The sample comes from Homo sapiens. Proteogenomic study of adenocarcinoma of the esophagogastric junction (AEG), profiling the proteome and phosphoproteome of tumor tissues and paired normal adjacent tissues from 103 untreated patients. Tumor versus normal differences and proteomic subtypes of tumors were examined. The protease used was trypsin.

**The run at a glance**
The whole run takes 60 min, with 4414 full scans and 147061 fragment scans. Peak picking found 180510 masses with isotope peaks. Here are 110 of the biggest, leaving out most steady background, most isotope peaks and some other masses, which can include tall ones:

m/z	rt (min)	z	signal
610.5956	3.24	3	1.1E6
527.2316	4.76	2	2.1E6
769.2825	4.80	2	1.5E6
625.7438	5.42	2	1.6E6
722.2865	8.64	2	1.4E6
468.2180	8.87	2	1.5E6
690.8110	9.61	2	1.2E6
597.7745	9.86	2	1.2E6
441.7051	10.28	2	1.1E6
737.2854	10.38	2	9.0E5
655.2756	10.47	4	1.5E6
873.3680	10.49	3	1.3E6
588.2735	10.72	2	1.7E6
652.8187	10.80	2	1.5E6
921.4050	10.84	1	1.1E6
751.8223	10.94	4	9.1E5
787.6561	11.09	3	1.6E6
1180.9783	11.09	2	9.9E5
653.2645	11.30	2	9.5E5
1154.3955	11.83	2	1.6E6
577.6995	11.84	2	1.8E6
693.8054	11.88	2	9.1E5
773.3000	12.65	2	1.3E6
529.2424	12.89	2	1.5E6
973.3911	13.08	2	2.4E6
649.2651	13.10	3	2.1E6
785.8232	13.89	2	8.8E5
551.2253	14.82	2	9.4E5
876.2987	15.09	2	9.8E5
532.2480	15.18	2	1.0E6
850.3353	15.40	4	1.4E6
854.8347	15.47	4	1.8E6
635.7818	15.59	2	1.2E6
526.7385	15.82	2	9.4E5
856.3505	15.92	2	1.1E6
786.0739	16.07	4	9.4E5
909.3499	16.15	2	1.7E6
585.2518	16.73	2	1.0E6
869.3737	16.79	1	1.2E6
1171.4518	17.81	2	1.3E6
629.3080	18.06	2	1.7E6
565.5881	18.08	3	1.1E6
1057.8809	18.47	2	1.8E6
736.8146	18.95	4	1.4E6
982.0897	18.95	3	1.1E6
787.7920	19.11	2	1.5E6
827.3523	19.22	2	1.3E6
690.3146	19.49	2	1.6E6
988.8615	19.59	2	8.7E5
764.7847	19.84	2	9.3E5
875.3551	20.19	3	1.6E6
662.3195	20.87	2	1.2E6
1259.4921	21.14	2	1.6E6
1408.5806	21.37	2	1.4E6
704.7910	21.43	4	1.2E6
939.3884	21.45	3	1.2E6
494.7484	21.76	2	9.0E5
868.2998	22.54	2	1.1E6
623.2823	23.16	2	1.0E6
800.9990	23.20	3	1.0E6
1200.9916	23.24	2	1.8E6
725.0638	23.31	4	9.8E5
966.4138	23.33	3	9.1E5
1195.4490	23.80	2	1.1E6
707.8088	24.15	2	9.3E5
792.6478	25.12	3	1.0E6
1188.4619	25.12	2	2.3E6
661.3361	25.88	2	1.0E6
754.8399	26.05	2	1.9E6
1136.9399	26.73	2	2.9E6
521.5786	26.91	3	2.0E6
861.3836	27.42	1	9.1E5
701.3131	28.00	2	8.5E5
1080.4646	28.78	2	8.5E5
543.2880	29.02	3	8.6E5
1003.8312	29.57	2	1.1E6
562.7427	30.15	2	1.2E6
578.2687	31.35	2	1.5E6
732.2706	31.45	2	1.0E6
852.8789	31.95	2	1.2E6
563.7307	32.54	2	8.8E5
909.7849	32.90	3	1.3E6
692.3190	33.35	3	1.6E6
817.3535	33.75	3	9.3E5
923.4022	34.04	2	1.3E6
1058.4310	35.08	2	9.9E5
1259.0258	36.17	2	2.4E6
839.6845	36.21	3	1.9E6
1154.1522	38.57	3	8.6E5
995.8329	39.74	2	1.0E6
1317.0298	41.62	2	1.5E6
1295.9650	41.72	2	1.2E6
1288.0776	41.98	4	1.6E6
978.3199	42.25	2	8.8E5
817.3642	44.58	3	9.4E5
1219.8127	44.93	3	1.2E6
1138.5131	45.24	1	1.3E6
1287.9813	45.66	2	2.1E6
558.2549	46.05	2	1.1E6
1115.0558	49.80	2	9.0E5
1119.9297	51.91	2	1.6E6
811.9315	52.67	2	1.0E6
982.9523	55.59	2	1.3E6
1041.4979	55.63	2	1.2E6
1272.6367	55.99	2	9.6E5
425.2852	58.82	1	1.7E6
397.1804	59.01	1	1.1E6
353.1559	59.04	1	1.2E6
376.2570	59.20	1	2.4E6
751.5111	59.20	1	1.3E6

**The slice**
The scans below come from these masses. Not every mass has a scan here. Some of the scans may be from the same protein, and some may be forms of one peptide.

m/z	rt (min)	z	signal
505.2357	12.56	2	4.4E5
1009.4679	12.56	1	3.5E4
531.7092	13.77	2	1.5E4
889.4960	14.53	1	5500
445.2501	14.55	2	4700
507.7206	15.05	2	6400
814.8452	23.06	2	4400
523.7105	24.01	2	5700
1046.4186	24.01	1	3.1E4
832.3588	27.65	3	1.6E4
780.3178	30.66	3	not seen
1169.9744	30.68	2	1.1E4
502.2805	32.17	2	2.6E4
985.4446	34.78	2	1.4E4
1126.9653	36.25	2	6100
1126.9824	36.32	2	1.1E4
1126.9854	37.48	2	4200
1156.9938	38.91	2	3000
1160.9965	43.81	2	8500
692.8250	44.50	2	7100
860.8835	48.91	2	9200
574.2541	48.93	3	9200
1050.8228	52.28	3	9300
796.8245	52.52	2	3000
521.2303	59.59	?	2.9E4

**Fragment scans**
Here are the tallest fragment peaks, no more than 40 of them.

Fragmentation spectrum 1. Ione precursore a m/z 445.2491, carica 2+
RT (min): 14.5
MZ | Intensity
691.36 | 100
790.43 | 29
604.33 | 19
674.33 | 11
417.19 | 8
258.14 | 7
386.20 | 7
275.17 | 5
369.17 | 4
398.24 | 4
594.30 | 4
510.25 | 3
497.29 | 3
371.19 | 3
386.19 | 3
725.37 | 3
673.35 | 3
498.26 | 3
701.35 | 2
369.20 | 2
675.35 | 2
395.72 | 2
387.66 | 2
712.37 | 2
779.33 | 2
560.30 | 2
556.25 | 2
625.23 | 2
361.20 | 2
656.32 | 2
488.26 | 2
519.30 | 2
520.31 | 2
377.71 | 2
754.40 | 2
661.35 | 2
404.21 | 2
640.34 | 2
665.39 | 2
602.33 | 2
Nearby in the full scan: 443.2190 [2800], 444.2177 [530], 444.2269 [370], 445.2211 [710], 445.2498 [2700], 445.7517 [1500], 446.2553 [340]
Peak identities:
258.14: y2-NH3
275.17: y2
371.19: internal-IEQ
386.20: y3-H2O
395.72: y7++
404.21: y3
604.33: y5
673.35: y6-H2O
674.33: y6-NH3
691.36: y6
725.37: b7-H2O
790.43: y7
Match: VVSSIEQK
Assignment confidence: fairly confident
Next best: none close
From: 14-3-3 protein zeta/delta (YWHAZ, P63104)

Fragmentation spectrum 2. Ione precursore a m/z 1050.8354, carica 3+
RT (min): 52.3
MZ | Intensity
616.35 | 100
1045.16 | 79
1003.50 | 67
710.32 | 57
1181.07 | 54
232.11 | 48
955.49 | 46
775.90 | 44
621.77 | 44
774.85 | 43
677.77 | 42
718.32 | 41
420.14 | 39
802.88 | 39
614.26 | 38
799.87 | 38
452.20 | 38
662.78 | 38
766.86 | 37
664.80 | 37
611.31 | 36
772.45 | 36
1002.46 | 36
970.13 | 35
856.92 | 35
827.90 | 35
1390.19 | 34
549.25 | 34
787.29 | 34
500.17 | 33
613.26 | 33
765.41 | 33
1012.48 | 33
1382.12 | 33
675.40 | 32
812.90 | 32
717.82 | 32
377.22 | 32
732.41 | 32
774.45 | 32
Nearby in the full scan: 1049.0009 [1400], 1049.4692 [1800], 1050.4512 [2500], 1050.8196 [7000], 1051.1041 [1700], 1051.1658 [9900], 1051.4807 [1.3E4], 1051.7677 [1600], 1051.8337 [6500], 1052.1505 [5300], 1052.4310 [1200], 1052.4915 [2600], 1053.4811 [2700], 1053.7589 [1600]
Peak identities:
549.25: b4
613.26: b10-NH3++
621.77: b10++
664.80: y11++
675.40: y5
718.32: b12-NH3++
772.45: y6
774.85: b13-NH3++
1003.50: y18-H2O++
1012.48: y18++
1045.16: precursor-NH3+++
Match: QFC(cam)LQNAQHDPLLTGVS(ph)SSTNPFRPQK
Assignment confidence: doubtful
Next best: QFC(cam)LQNAQHDPLLTGVSS(ph)STNPFRPQK (doubtful); QFC(cam)LQNAQHDPLLTGVSSS(ph)TNPFRPQK (doubtful); QFC(cam)LQNAQHDPLLTGVSSST(ph)NPFRPQK (doubtful)
The site of the modification is ambiguous.
From: Guanine nucleotide-binding protein G(I)/G(S)/G(O) subunit gamma-5 (GNG5, P63218) (or a close relative), if the peptide is right

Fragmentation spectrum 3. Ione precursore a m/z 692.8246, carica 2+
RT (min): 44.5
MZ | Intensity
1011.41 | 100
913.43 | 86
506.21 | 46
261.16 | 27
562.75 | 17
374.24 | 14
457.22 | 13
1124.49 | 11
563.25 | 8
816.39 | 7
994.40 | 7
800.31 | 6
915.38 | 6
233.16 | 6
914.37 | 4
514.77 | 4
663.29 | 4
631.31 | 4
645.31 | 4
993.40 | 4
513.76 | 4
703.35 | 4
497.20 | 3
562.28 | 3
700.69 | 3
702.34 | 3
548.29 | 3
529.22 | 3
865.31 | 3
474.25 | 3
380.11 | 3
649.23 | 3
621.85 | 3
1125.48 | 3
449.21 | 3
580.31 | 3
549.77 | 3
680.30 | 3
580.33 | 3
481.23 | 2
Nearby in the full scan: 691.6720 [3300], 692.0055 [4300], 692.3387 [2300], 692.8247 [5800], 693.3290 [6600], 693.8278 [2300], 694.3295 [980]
Peak identities:
233.16: a2
261.16: b2
374.24: b3
457.22: y9-H3PO4++
497.20: y9-H2O++
506.21: y9++
513.76: y10-H3PO4++
562.28: y5
562.75: y10++
631.31: y6-H3PO4
702.34: y7-H3PO4
800.31: y7
816.39: y8-H3PO4
913.43: y9-H3PO4
914.37: y8
993.40: y9-H2O
994.40: y9-NH3
1011.41: y9
1124.49: y10
Match: FLIPNAS(ph)QAESK
Assignment confidence: leaning
Next best: FLIPNASQAES(ph)K (doubtful)
The site of the modification is ambiguous.
From: 14-3-3 protein zeta/delta (YWHAZ, P63104)

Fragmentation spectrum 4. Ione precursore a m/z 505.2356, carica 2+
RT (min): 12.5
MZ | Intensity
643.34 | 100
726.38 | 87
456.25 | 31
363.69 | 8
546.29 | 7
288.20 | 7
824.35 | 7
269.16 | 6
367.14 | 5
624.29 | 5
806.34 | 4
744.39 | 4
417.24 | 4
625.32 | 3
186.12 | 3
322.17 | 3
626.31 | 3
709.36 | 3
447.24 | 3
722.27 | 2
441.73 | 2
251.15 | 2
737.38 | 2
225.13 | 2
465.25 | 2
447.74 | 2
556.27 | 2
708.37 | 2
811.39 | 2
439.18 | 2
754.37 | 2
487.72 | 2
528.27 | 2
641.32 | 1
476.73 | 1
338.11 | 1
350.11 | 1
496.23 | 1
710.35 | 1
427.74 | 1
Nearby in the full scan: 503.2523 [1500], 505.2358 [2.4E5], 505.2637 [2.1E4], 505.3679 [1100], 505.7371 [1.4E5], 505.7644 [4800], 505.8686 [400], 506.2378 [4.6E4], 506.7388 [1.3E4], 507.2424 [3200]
Peak identities:
186.12: b2
269.16: b3-H3PO4
288.20: y2
322.17: y5++
350.11: b3-NH3
363.69: y6-H3PO4++
367.14: b3
417.24: y3
427.74: y7-H3PO4++
456.25: precursor-H3PO4++
476.73: y7++
496.23: precursor-H2O++
528.27: y4-H2O
546.29: y4
624.29: b6-H3PO4
626.31: y5-NH3
643.34: y5
722.27: b6
726.38: y6-H3PO4
737.38: b7-H3PO4
806.34: y6-H2O
824.35: y6
Match: GKT(ph)PEEIR
Assignment confidence: confident
Next best: none close
From: S-phase kinase-associated protein 1 (SKP1, P63208)

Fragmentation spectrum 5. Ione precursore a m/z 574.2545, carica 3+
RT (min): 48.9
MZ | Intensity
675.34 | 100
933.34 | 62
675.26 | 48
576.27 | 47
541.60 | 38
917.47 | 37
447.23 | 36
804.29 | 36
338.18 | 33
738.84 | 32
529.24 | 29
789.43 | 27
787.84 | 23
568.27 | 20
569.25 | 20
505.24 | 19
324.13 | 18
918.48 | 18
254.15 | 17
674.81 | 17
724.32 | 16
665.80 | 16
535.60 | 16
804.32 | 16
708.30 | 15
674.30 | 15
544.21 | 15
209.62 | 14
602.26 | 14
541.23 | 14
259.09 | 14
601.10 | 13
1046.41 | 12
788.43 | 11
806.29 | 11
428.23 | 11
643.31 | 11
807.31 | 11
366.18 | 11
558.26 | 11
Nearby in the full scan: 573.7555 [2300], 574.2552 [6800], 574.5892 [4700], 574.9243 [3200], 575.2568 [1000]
Peak identities:
259.09: internal-EE
338.18: y5++
447.23: y3
529.24: internal-VEHY
541.60: precursor-H3PO4+++
544.21: b4
558.26: y4-H2O
568.27: precursor-H2O+++
576.27: y4
675.26: b5
675.34: y5
738.84: b12-H3PO4++
787.84: b12++
788.43: y6
804.29: b6
917.47: y7
933.34: b7
1046.41: b8
Match: KFS(ph)TMEELVEHYK
Assignment confidence: leaning
Next best: KFST(ph)MEELVEHYK (doubtful)
The site of the modification is ambiguous.
From: SH2/SH3 adapter protein NCK1 (NCK1, P16333)

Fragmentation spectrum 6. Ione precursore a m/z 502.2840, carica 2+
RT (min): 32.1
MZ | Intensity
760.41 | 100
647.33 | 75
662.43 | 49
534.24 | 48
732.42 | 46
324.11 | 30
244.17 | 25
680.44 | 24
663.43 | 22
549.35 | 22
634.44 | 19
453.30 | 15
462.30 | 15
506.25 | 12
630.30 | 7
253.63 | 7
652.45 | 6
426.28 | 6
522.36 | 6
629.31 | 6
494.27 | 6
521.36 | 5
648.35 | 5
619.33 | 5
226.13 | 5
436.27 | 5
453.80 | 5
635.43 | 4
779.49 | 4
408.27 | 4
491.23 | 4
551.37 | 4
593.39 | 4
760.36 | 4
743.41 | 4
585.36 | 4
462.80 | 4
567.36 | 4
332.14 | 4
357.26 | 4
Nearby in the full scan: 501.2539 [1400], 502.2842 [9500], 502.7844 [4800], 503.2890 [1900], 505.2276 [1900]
Peak identities:
226.13: b2-H3PO4
244.17: y2
324.11: b2
436.27: b4-H3PO4
453.30: precursor-H3PO4++
491.23: internal-S(ph)PIL
506.25: a4
534.24: b4
549.35: b5-H3PO4
629.31: b5-H2O
630.30: b5-NH3
647.33: b5
662.43: b6-H3PO4
732.42: a6
760.41: b6
Match: RS(ph)PILLPK
Assignment confidence: leaning
Next best: none close
From: Protein bicaudal D homolog 2 (BICD2, Q8TD16), if the peptide is right

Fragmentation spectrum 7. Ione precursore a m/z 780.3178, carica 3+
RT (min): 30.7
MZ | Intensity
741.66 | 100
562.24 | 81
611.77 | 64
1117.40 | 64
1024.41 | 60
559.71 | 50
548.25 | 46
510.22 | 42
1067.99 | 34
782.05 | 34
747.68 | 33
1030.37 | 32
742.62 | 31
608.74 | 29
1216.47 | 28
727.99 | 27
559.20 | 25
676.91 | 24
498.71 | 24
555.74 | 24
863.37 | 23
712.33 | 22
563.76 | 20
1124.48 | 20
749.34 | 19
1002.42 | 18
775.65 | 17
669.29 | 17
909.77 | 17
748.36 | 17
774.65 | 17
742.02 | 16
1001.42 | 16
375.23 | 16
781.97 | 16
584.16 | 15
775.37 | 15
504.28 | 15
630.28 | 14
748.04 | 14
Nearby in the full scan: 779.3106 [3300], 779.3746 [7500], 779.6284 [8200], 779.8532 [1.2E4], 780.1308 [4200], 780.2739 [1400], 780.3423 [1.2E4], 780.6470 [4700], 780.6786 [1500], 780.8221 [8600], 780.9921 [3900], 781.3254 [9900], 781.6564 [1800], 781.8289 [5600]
Peak identities:
375.23: y3
504.28: y4
510.22: y9-H3PO4++
559.20: y9++
562.24: b10++
608.74: y10++
611.77: b11++
742.62: y19+++
748.36: y6
774.65: precursor-NH3+++
863.37: y7
1024.41: b9
1030.37: y8
1117.40: y9
1216.47: y10
Match: LPQDHADSC(cam)VVSS(ph)DDEELSR
Assignment confidence: fairly confident
Next best: none close
From: E3 ubiquitin-protein ligase RNF4 (RNF4, P78317)

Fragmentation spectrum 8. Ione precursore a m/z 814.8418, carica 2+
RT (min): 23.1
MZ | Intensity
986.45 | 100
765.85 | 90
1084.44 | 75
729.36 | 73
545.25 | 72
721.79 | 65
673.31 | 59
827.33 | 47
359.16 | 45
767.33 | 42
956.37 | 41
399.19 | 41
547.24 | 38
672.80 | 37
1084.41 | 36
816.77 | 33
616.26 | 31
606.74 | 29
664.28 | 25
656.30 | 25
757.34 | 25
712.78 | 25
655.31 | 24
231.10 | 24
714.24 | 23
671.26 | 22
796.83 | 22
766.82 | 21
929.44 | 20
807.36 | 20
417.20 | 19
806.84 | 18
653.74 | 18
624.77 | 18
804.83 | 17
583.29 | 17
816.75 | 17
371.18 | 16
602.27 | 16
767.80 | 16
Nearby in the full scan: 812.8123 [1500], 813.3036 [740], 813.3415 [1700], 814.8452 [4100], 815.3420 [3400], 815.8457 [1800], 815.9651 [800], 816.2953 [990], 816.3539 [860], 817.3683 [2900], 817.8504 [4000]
Peak identities:
399.19: b4-H2O
417.20: b4
545.25: b5
547.24: y4
602.27: b6
606.74: y10++
616.26: y5-H3PO4
655.31: b7-H2O
656.30: b7-NH3
671.26: y11++
672.80: y12-H3PO4++
673.31: b7
712.78: y12-H2O++
714.24: y5
721.79: y12++
729.36: y6-H3PO4
765.85: precursor-H3PO4++
827.33: y6
929.44: y8-H3PO4
956.37: y7
986.45: y9-H3PO4
1084.44: y9
Match: SVTEQGAELS(ph)NEER
Assignment confidence: confident
Next best: none close
From: 14-3-3 protein zeta/delta (YWHAZ, P63104)

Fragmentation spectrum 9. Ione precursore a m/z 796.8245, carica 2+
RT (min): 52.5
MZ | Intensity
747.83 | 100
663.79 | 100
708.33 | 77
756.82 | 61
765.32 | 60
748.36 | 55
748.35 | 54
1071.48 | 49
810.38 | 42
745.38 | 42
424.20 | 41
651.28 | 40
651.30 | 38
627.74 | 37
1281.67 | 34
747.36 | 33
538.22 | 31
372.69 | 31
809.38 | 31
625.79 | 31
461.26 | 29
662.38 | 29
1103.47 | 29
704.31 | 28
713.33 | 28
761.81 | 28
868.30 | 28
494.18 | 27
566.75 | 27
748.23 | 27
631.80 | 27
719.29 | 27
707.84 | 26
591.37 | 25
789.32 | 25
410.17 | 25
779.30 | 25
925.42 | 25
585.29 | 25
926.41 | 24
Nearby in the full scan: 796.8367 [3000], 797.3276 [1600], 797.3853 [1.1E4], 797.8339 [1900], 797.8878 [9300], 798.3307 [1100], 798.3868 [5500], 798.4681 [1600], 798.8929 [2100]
Peak identities:
424.20: b4-H3PO4
651.30: y5
663.79: y11-H3PO4++
708.33: y6
745.38: y7-CH4SO
747.83: precursor-H3PO4++
809.38: y7
1071.48: y9
Match: APS(ph)WFDTGLSEM(ox)R
Assignment confidence: fairly confident
Next best: none close
From: Alpha-crystallin B chain (CRYAB, P02511)

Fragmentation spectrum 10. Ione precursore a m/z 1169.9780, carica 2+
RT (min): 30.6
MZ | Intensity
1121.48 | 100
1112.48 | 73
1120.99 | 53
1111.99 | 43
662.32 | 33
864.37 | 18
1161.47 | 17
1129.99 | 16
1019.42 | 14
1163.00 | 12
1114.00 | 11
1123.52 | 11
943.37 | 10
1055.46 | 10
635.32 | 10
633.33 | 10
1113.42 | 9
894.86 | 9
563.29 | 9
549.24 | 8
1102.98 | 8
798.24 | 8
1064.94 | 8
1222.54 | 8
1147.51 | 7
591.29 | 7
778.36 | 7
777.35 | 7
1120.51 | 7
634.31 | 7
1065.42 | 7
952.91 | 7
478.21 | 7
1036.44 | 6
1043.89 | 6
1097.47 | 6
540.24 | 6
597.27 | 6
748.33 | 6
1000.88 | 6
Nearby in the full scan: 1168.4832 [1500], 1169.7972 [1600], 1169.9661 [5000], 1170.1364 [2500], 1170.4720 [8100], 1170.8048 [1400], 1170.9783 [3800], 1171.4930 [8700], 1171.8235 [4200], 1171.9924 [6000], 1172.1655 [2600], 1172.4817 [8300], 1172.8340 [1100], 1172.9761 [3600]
Peak identities:
549.24: internal-PQDHA
563.29: a5
591.29: b5
633.33: y5
662.32: b6
748.33: y6
777.35: b7
864.37: b8
943.37: y16++
1000.88: y17++
1019.42: y9-H3PO4
1113.42: y19++
1120.99: precursor-H3PO4++
1121.48: precursor-H3PO4++ isotope
1161.47: precursor-NH3++
1222.54: b11
Match: LPQDHADSC(cam)VVSS(ph)DDEELSR
Assignment confidence: tentative
Next best: LPQDHADSC(cam)VVS(ph)SDDEELSR (doubtful); LPQDHADSC(cam)VVSSDDEELS(ph)R (doubtful)
The site of the modification is ambiguous.
From: E3 ubiquitin-protein ligase RNF4 (RNF4, P78317)

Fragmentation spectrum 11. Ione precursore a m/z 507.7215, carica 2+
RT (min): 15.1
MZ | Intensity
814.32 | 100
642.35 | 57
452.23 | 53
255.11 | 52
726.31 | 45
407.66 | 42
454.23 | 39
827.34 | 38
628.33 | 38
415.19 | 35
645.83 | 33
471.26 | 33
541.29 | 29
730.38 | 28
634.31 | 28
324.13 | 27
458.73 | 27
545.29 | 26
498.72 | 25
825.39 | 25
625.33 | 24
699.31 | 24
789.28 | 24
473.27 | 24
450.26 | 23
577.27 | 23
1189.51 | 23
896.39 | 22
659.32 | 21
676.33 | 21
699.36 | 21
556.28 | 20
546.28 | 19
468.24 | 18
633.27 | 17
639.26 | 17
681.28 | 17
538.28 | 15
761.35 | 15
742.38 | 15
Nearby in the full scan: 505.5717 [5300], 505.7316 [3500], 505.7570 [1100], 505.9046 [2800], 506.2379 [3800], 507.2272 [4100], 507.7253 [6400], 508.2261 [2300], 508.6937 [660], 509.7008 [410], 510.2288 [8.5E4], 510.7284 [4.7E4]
Peak identities: none made
Match: none found

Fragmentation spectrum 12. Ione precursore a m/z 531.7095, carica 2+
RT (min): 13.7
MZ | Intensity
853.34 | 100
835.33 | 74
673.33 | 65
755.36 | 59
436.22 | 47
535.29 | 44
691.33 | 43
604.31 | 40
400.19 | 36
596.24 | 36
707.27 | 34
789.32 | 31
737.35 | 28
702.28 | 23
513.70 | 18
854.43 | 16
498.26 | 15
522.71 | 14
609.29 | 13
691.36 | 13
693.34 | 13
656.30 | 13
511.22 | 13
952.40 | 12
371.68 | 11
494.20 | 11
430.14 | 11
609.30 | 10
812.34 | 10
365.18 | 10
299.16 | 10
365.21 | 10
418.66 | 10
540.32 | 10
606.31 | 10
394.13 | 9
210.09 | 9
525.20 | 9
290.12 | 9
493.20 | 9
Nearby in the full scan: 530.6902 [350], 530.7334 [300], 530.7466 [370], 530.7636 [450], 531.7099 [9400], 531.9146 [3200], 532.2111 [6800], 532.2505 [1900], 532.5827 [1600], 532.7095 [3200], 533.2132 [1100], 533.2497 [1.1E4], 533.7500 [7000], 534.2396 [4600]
Peak identities:
290.12: internal-AAM(ox)
365.18: y3
436.22: y4
522.71: precursor-H2O++
535.29: y5
604.31: y6-H3PO4
691.33: y7-H3PO4
702.28: y6
789.32: y7
Match: (ac)-SGSSS(ph)VAAM(ox)K
Assignment confidence: confident
Next best: none close
From: Guanine nucleotide-binding protein G(I)/G(S)/G(O) subunit gamma-5 (GNG5, P63218)

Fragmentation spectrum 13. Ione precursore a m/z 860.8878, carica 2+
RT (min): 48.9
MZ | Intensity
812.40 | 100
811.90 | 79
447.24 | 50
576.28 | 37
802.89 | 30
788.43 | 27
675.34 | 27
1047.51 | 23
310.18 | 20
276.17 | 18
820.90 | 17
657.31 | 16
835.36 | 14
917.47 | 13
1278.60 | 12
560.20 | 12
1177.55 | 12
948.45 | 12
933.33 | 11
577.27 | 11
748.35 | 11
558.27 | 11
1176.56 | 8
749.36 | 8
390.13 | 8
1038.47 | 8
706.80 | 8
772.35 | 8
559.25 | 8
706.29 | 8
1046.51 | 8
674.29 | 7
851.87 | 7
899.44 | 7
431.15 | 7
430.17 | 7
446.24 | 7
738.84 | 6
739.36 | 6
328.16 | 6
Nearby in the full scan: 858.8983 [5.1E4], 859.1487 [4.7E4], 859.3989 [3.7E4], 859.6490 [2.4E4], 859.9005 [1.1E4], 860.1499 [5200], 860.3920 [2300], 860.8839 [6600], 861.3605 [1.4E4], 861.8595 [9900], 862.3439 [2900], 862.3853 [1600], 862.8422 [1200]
Peak identities:
276.17: b2
310.18: y2
446.24: b4-H3PO4
447.24: y3
558.27: y4-H2O
559.25: y4-NH3
576.28: y4
577.27: b5-H3PO4
657.31: b11-H3PO4++
675.34: y5
706.29: b11++
706.80: b11++ isotope
738.84: b12-H3PO4++
788.43: y6
811.90: precursor-H3PO4++
812.40: precursor-H3PO4++ isotope
835.36: b7-H3PO4
851.87: precursor-H2O++
917.47: y7
933.33: b7
948.45: b8-H3PO4
1046.51: y8
1047.51: b9-H3PO4
1176.56: b10-H3PO4
1177.55: y9
1278.60: y10
Match: KFS(ph)TMEELVEHYK
Assignment confidence: fairly confident
Next best: none close
From: SH2/SH3 adapter protein NCK1 (NCK1, P16333)

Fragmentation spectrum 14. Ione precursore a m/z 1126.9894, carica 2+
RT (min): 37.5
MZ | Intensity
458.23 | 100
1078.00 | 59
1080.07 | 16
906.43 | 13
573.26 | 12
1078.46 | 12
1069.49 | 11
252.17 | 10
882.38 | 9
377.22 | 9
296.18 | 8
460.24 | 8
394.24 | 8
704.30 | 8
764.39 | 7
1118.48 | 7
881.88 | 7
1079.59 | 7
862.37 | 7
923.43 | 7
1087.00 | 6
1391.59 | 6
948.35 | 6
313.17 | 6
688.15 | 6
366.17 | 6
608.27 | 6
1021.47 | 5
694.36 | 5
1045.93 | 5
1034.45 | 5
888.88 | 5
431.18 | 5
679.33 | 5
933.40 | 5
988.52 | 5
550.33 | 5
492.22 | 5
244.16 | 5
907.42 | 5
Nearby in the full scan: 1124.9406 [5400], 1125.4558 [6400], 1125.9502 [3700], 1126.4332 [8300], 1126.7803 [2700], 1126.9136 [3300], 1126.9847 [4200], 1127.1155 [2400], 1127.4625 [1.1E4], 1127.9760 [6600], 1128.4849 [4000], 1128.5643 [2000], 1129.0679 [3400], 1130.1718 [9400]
Peak identities:
394.24: b4-H3PO4
458.23: y4
492.22: b4
573.26: y5
704.30: b6
764.39: b8-H3PO4
862.37: b8
906.43: y8
1021.47: y9
1078.00: precursor-H3PO4++
1118.48: precursor-NH3++
1391.59: y13
Match: KPS(ph)VPDSASPADDSFVDPGER
Assignment confidence: fairly confident
Next best: none close
From: SH2/SH3 adapter protein NCK1 (NCK1, P16333)

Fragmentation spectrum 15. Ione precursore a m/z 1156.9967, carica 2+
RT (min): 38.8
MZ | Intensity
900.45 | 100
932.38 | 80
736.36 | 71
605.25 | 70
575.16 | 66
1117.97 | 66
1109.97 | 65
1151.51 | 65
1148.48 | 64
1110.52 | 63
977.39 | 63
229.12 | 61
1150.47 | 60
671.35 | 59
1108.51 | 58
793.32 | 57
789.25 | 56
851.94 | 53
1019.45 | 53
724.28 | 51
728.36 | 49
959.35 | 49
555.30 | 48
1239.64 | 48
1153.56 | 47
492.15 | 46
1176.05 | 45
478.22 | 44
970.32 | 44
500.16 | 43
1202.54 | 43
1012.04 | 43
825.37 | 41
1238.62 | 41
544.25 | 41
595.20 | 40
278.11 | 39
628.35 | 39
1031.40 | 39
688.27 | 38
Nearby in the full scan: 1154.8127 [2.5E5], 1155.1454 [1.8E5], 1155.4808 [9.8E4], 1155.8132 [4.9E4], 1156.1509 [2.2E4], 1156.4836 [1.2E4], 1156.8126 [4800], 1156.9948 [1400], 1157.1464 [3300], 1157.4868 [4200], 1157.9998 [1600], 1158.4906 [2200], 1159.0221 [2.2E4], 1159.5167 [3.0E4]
Peak identities:
278.11: b2
793.32: b7
977.39: b9-H3PO4
1148.48: precursor-NH3++
1238.62: y12
Match: NYVTEEGDS(ph)PLGDHVGSLSEK
Assignment confidence: doubtful
Next best: NYVTEEGDSPLGDHVGS(ph)LSEK (doubtful); NYVTEEGDSPLGDHVGSLS(ph)EK (doubtful)
The site of the modification is ambiguous.
From: SH2/SH3 adapter protein NCK1 (NCK1, P16333), if the peptide is right

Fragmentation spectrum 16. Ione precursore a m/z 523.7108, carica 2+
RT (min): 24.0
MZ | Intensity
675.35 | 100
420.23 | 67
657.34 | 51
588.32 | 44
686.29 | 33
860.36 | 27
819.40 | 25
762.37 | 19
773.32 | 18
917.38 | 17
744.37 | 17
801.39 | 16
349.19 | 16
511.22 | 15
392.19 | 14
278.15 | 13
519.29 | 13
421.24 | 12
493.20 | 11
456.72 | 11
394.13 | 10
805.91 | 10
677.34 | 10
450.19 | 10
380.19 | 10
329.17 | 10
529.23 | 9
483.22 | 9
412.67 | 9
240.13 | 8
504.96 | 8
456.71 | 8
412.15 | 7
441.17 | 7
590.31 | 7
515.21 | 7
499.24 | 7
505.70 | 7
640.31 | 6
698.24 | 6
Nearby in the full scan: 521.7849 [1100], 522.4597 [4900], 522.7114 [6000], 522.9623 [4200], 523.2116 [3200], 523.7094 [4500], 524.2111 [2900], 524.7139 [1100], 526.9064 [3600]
Compared with scan 12, the neutral mass is about 16.00 Da lighter. Shifted by that mass: scan 12's y3 to 349.19, y4 to 420.23, y5 to 519.29, y6 to 686.29, y7 to 773.32.
Peak identities:
278.15: y2
349.19: y3
420.23: y4
450.19: y9-H2O++
515.21: precursor-NH3++
519.29: y5
529.23: b6-H3PO4
588.32: y6-H3PO4
675.35: y7-H3PO4
686.29: y6
698.24: b7
762.37: y8-H3PO4
773.32: y7
819.40: y9-H3PO4
860.36: y8
917.38: y9
Match: (ac)-SGSSS(ph)VAAMK
Assignment confidence: confident
Next best: none close
From: Guanine nucleotide-binding protein G(I)/G(S)/G(O) subunit gamma-5 (GNG5, P63218)

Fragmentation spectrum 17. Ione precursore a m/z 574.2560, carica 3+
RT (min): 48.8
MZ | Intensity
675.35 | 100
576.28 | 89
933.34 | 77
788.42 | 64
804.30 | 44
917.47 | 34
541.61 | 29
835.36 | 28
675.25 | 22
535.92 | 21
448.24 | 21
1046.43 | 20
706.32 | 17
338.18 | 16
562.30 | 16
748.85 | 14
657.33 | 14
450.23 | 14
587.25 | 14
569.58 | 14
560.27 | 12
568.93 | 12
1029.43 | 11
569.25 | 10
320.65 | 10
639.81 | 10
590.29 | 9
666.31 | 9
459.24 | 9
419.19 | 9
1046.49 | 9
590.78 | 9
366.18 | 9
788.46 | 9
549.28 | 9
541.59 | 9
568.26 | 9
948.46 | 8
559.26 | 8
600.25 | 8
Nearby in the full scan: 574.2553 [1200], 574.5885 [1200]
The same neutral mass as scan 13, at another charge and at about the same time. The peaks in common include that scan's b7, y4, y5, y6 and y7.
Peak identities:
338.18: y5++
450.23: y7-H2O++
459.24: y7++
541.61: precursor-H3PO4+++
568.26: precursor-H2O+++
576.28: y4
639.81: y10++
657.33: y5-H2O
675.25: b5
675.35: y5
706.32: b6-H3PO4
788.42: y6
804.30: b6
835.36: b7-H3PO4
917.47: y7
933.34: b7
948.46: b8-H3PO4
1046.43: b8
Match: KFS(ph)TMEELVEHYK
Assignment confidence: leaning
Next best: KFST(ph)MEELVEHYK (doubtful)
The site of the modification is ambiguous.
From: SH2/SH3 adapter protein NCK1 (NCK1, P16333)

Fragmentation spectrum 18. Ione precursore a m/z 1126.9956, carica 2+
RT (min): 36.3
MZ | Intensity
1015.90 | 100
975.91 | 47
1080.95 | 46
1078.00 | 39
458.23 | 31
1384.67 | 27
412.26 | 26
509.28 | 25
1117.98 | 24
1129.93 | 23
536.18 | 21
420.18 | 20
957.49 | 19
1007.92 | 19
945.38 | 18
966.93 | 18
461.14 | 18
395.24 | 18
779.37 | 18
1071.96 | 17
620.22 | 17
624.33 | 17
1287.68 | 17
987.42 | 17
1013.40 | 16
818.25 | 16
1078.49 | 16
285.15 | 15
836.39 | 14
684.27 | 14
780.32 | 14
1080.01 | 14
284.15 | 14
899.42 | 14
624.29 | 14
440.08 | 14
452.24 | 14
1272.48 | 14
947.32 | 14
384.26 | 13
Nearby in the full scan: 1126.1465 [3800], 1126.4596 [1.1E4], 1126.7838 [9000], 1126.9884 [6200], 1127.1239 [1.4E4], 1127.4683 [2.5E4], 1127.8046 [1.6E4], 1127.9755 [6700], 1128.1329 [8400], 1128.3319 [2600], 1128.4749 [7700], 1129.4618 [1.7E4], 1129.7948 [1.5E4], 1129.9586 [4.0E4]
Peak identities:
384.26: a4
412.26: b4
458.23: y4
624.33: b6
1078.00: precursor-H3PO4++
1117.98: precursor-H2O++
Match: KPSVPDSAS(ph)PADDSFVDPGER
Assignment confidence: doubtful
Next best: KPSVPDSASPADDS(ph)FVDPGER (doubtful); KPSVPDS(ph)ASPADDSFVDPGER (doubtful)
The site of the modification is ambiguous.
From: SH2/SH3 adapter protein NCK1 (NCK1, P16333), if the peptide is right

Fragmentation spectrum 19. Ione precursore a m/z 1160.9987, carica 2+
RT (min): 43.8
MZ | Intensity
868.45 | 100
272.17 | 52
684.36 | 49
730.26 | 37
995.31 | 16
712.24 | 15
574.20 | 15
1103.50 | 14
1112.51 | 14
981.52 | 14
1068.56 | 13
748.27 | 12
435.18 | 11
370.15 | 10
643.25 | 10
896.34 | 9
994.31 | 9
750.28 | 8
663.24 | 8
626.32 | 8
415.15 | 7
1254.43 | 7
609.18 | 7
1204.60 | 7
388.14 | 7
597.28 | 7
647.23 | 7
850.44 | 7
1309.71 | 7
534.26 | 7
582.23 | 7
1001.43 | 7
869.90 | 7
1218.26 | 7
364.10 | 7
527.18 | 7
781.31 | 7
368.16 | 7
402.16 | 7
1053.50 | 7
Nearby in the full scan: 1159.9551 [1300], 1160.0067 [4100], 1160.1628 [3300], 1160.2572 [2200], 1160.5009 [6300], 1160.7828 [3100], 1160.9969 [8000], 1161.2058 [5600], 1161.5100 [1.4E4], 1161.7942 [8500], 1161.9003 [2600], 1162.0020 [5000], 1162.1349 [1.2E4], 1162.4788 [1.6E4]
Peak identities:
272.17: y2
402.16: b5
574.20: b7
597.28: internal-PSPLSD
684.36: y6
730.26: b9-H2O
748.27: b9
850.44: y8-H2O
868.45: y8
981.52: y9
994.31: b11-H2O
1068.56: y10
Match: ADGGTGDSSPS(ph)PGSSLPSPLSDPR
Assignment confidence: tentative
Next best: ADGGTGDSS(ph)PSPGSSLPSPLSDPR (doubtful); ADGGTGDSSPSPGS(ph)SLPSPLSDPR (doubtful); ADGGTGDS(ph)SPSPGSSLPSPLSDPR (doubtful)
The site of the modification is ambiguous.
From: Protein bicaudal D homolog 2 (BICD2, Q8TD16)

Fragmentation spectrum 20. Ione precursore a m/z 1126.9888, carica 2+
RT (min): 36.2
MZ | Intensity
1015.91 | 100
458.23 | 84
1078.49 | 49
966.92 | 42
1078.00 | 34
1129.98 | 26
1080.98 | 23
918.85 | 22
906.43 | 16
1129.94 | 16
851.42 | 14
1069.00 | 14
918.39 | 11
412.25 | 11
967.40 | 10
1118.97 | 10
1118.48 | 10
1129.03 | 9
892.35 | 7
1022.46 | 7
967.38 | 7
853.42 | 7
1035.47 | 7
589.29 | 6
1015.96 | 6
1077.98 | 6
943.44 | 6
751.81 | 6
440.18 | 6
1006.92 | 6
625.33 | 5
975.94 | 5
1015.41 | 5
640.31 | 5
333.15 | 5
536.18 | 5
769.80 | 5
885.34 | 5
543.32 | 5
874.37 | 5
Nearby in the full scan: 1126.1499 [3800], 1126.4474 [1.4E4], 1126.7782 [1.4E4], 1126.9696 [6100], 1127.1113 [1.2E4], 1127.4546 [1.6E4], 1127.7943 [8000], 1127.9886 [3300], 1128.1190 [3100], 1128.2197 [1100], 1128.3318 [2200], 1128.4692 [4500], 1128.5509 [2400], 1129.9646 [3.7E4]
Peak identities:
412.25: b4
458.23: y4
851.42: b9-H3PO4
906.43: y8
966.92: b19-NH3++
1078.00: precursor-H3PO4++
1078.49: precursor-H3PO4++ isotope
1118.48: precursor-NH3++
Match: KPSVPDSAS(ph)PADDSFVDPGER
Assignment confidence: tentative
Next best: KPSVPDS(ph)ASPADDSFVDPGER (doubtful)
The site of the modification is ambiguous.
From: SH2/SH3 adapter protein NCK1 (NCK1, P16333), if the peptide is right

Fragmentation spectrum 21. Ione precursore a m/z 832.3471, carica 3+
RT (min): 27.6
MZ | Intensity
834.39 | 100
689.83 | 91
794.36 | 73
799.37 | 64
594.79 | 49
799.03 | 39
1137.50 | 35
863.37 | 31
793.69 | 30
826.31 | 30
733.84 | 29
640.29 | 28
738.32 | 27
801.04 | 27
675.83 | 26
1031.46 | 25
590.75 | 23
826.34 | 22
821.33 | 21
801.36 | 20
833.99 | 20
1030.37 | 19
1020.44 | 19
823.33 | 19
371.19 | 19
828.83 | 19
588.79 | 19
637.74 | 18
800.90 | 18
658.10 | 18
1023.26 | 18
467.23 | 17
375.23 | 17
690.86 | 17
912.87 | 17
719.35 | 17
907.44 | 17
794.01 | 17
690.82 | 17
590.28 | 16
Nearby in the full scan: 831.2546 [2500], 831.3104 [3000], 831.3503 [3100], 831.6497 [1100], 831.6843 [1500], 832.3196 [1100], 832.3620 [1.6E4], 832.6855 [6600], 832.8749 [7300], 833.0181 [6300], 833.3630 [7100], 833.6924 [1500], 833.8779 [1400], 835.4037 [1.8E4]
Against scan 7, this peptide measures about 156.09 Da heavier. Shared peaks include scan 7's y3, y7 and y8. Shifted by that mass, divided by the ion's charge: scan 7's b10++ to 640.29 (b11++ here), b11++ to 689.83 (b12++ here).
Peak identities:
375.23: y3
467.23: b8++
590.75: b10++
640.29: b11++
689.83: b12++
826.34: precursor-H2O+++
863.37: y7
1030.37: y8
Match: RLPQDHADSC(cam)VVSS(ph)DDEELSR
Assignment confidence: leaning
Next best: RLPQDHADSC(cam)VVS(ph)SDDEELSR (doubtful)
The site of the modification is ambiguous.
From: E3 ubiquitin-protein ligase RNF4 (RNF4, P78317)

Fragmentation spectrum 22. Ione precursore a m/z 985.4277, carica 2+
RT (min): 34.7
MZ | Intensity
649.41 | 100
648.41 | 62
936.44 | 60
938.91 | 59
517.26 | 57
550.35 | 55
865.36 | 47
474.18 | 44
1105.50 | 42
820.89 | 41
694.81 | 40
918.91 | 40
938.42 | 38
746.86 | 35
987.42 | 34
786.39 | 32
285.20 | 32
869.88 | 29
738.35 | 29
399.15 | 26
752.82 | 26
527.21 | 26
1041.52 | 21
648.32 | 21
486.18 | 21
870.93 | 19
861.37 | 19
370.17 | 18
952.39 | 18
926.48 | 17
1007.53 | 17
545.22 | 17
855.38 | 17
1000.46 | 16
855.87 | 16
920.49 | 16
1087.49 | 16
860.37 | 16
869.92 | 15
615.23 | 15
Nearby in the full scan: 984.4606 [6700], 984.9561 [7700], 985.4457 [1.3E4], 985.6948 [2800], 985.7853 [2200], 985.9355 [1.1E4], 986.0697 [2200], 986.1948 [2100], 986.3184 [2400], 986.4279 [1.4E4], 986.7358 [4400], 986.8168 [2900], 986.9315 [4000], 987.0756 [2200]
Peak identities:
285.20: b2
399.15: internal-PADD
550.35: b5-H3PO4
648.32: b5
694.81: b13++
746.86: b15-H3PO4++
860.37: b16-H2O++
865.36: y8
869.92: b17-H3PO4++
918.91: b17++
920.49: b9-H3PO4
936.44: precursor-H3PO4++
952.39: y9
1000.46: b9-H2O
1007.53: b10-H3PO4
1087.49: b10-H2O
1105.50: b10
Match: RKPS(ph)VPDSASPADDSFVD
Assignment confidence: fairly confident
Next best: none close
From: SH2/SH3 adapter protein NCK1 (NCK1, P16333)

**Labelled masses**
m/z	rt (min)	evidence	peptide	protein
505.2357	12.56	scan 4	GKT(ph)PEEIR	SKP1
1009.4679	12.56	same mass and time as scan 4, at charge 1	GKT(ph)PEEIR	SKP1
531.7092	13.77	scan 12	(ac)-SGSSS(ph)VAAM(ox)K	GNG5
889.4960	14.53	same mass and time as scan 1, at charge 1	VVSSIEQK	YWHAZ
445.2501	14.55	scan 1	VVSSIEQK	YWHAZ
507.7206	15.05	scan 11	unlabelled	-
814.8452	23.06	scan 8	SVTEQGAELS(ph)NEER	YWHAZ
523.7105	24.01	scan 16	(ac)-SGSSS(ph)VAAMK	GNG5
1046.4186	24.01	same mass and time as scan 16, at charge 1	(ac)-SGSSS(ph)VAAMK	GNG5
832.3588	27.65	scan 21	RLPQDHADSC(cam)VVSS(ph)DDEELSR (site uncertain)	RNF4
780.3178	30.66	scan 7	LPQDHADSC(cam)VVSS(ph)DDEELSR	RNF4
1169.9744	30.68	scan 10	LPQDHADSC(cam)VVSS(ph)DDEELSR (site uncertain)	RNF4
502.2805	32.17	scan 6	RS(ph)PILLPK (uncertain)	BICD2, if the peptide is right
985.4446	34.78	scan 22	RKPS(ph)VPDSASPADDSFVD	NCK1
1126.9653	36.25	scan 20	KPSVPDSAS(ph)PADDSFVDPGER (only a guess)	NCK1, if the peptide is right
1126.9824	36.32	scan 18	KPSVPDSAS(ph)PADDSFVDPGER (only a guess)	NCK1, if the peptide is right
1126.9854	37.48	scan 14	KPS(ph)VPDSASPADDSFVDPGER	NCK1
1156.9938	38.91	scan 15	NYVTEEGDS(ph)PLGDHVGSLSEK (only a guess)	NCK1, if the peptide is right
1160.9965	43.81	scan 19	ADGGTGDSSPS(ph)PGSSLPSPLSDPR (site uncertain)	BICD2
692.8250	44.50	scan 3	FLIPNAS(ph)QAESK (site uncertain)	YWHAZ
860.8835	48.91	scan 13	KFS(ph)TMEELVEHYK	NCK1
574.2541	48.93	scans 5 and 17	KFS(ph)TMEELVEHYK (site uncertain)	NCK1
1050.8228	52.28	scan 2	QFC(cam)LQNAQHDPLLTGVS(ph)SSTNPFRPQK (only a guess)	GNG5 (or a close relative), if the peptide is right
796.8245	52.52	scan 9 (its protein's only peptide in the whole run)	APS(ph)WFDTGLSEM(ox)R	CRYAB (rests on one peptide)
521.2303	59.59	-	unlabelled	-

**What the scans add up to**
- Scans 1, 3 and 8: 3 peptides of 14-3-3 protein zeta/delta (YWHAZ, P63104). These scans cover residues 28-41, 61-68 and 104-115 of its 245 residues.
- Scans 5, 13, 14, 17 and 22: 3 peptides of SH2/SH3 adapter protein NCK1 (NCK1, P16333). These scans cover residues 82-103 and 345-357 of its 377 residues. Scans 15, 18 and 20 may belong here too.
- Scans 7, 10 and 21: 2 peptides of E3 ubiquitin-protein ligase RNF4 (RNF4, P78317). These scans cover residues 82-102 of its 190 residues.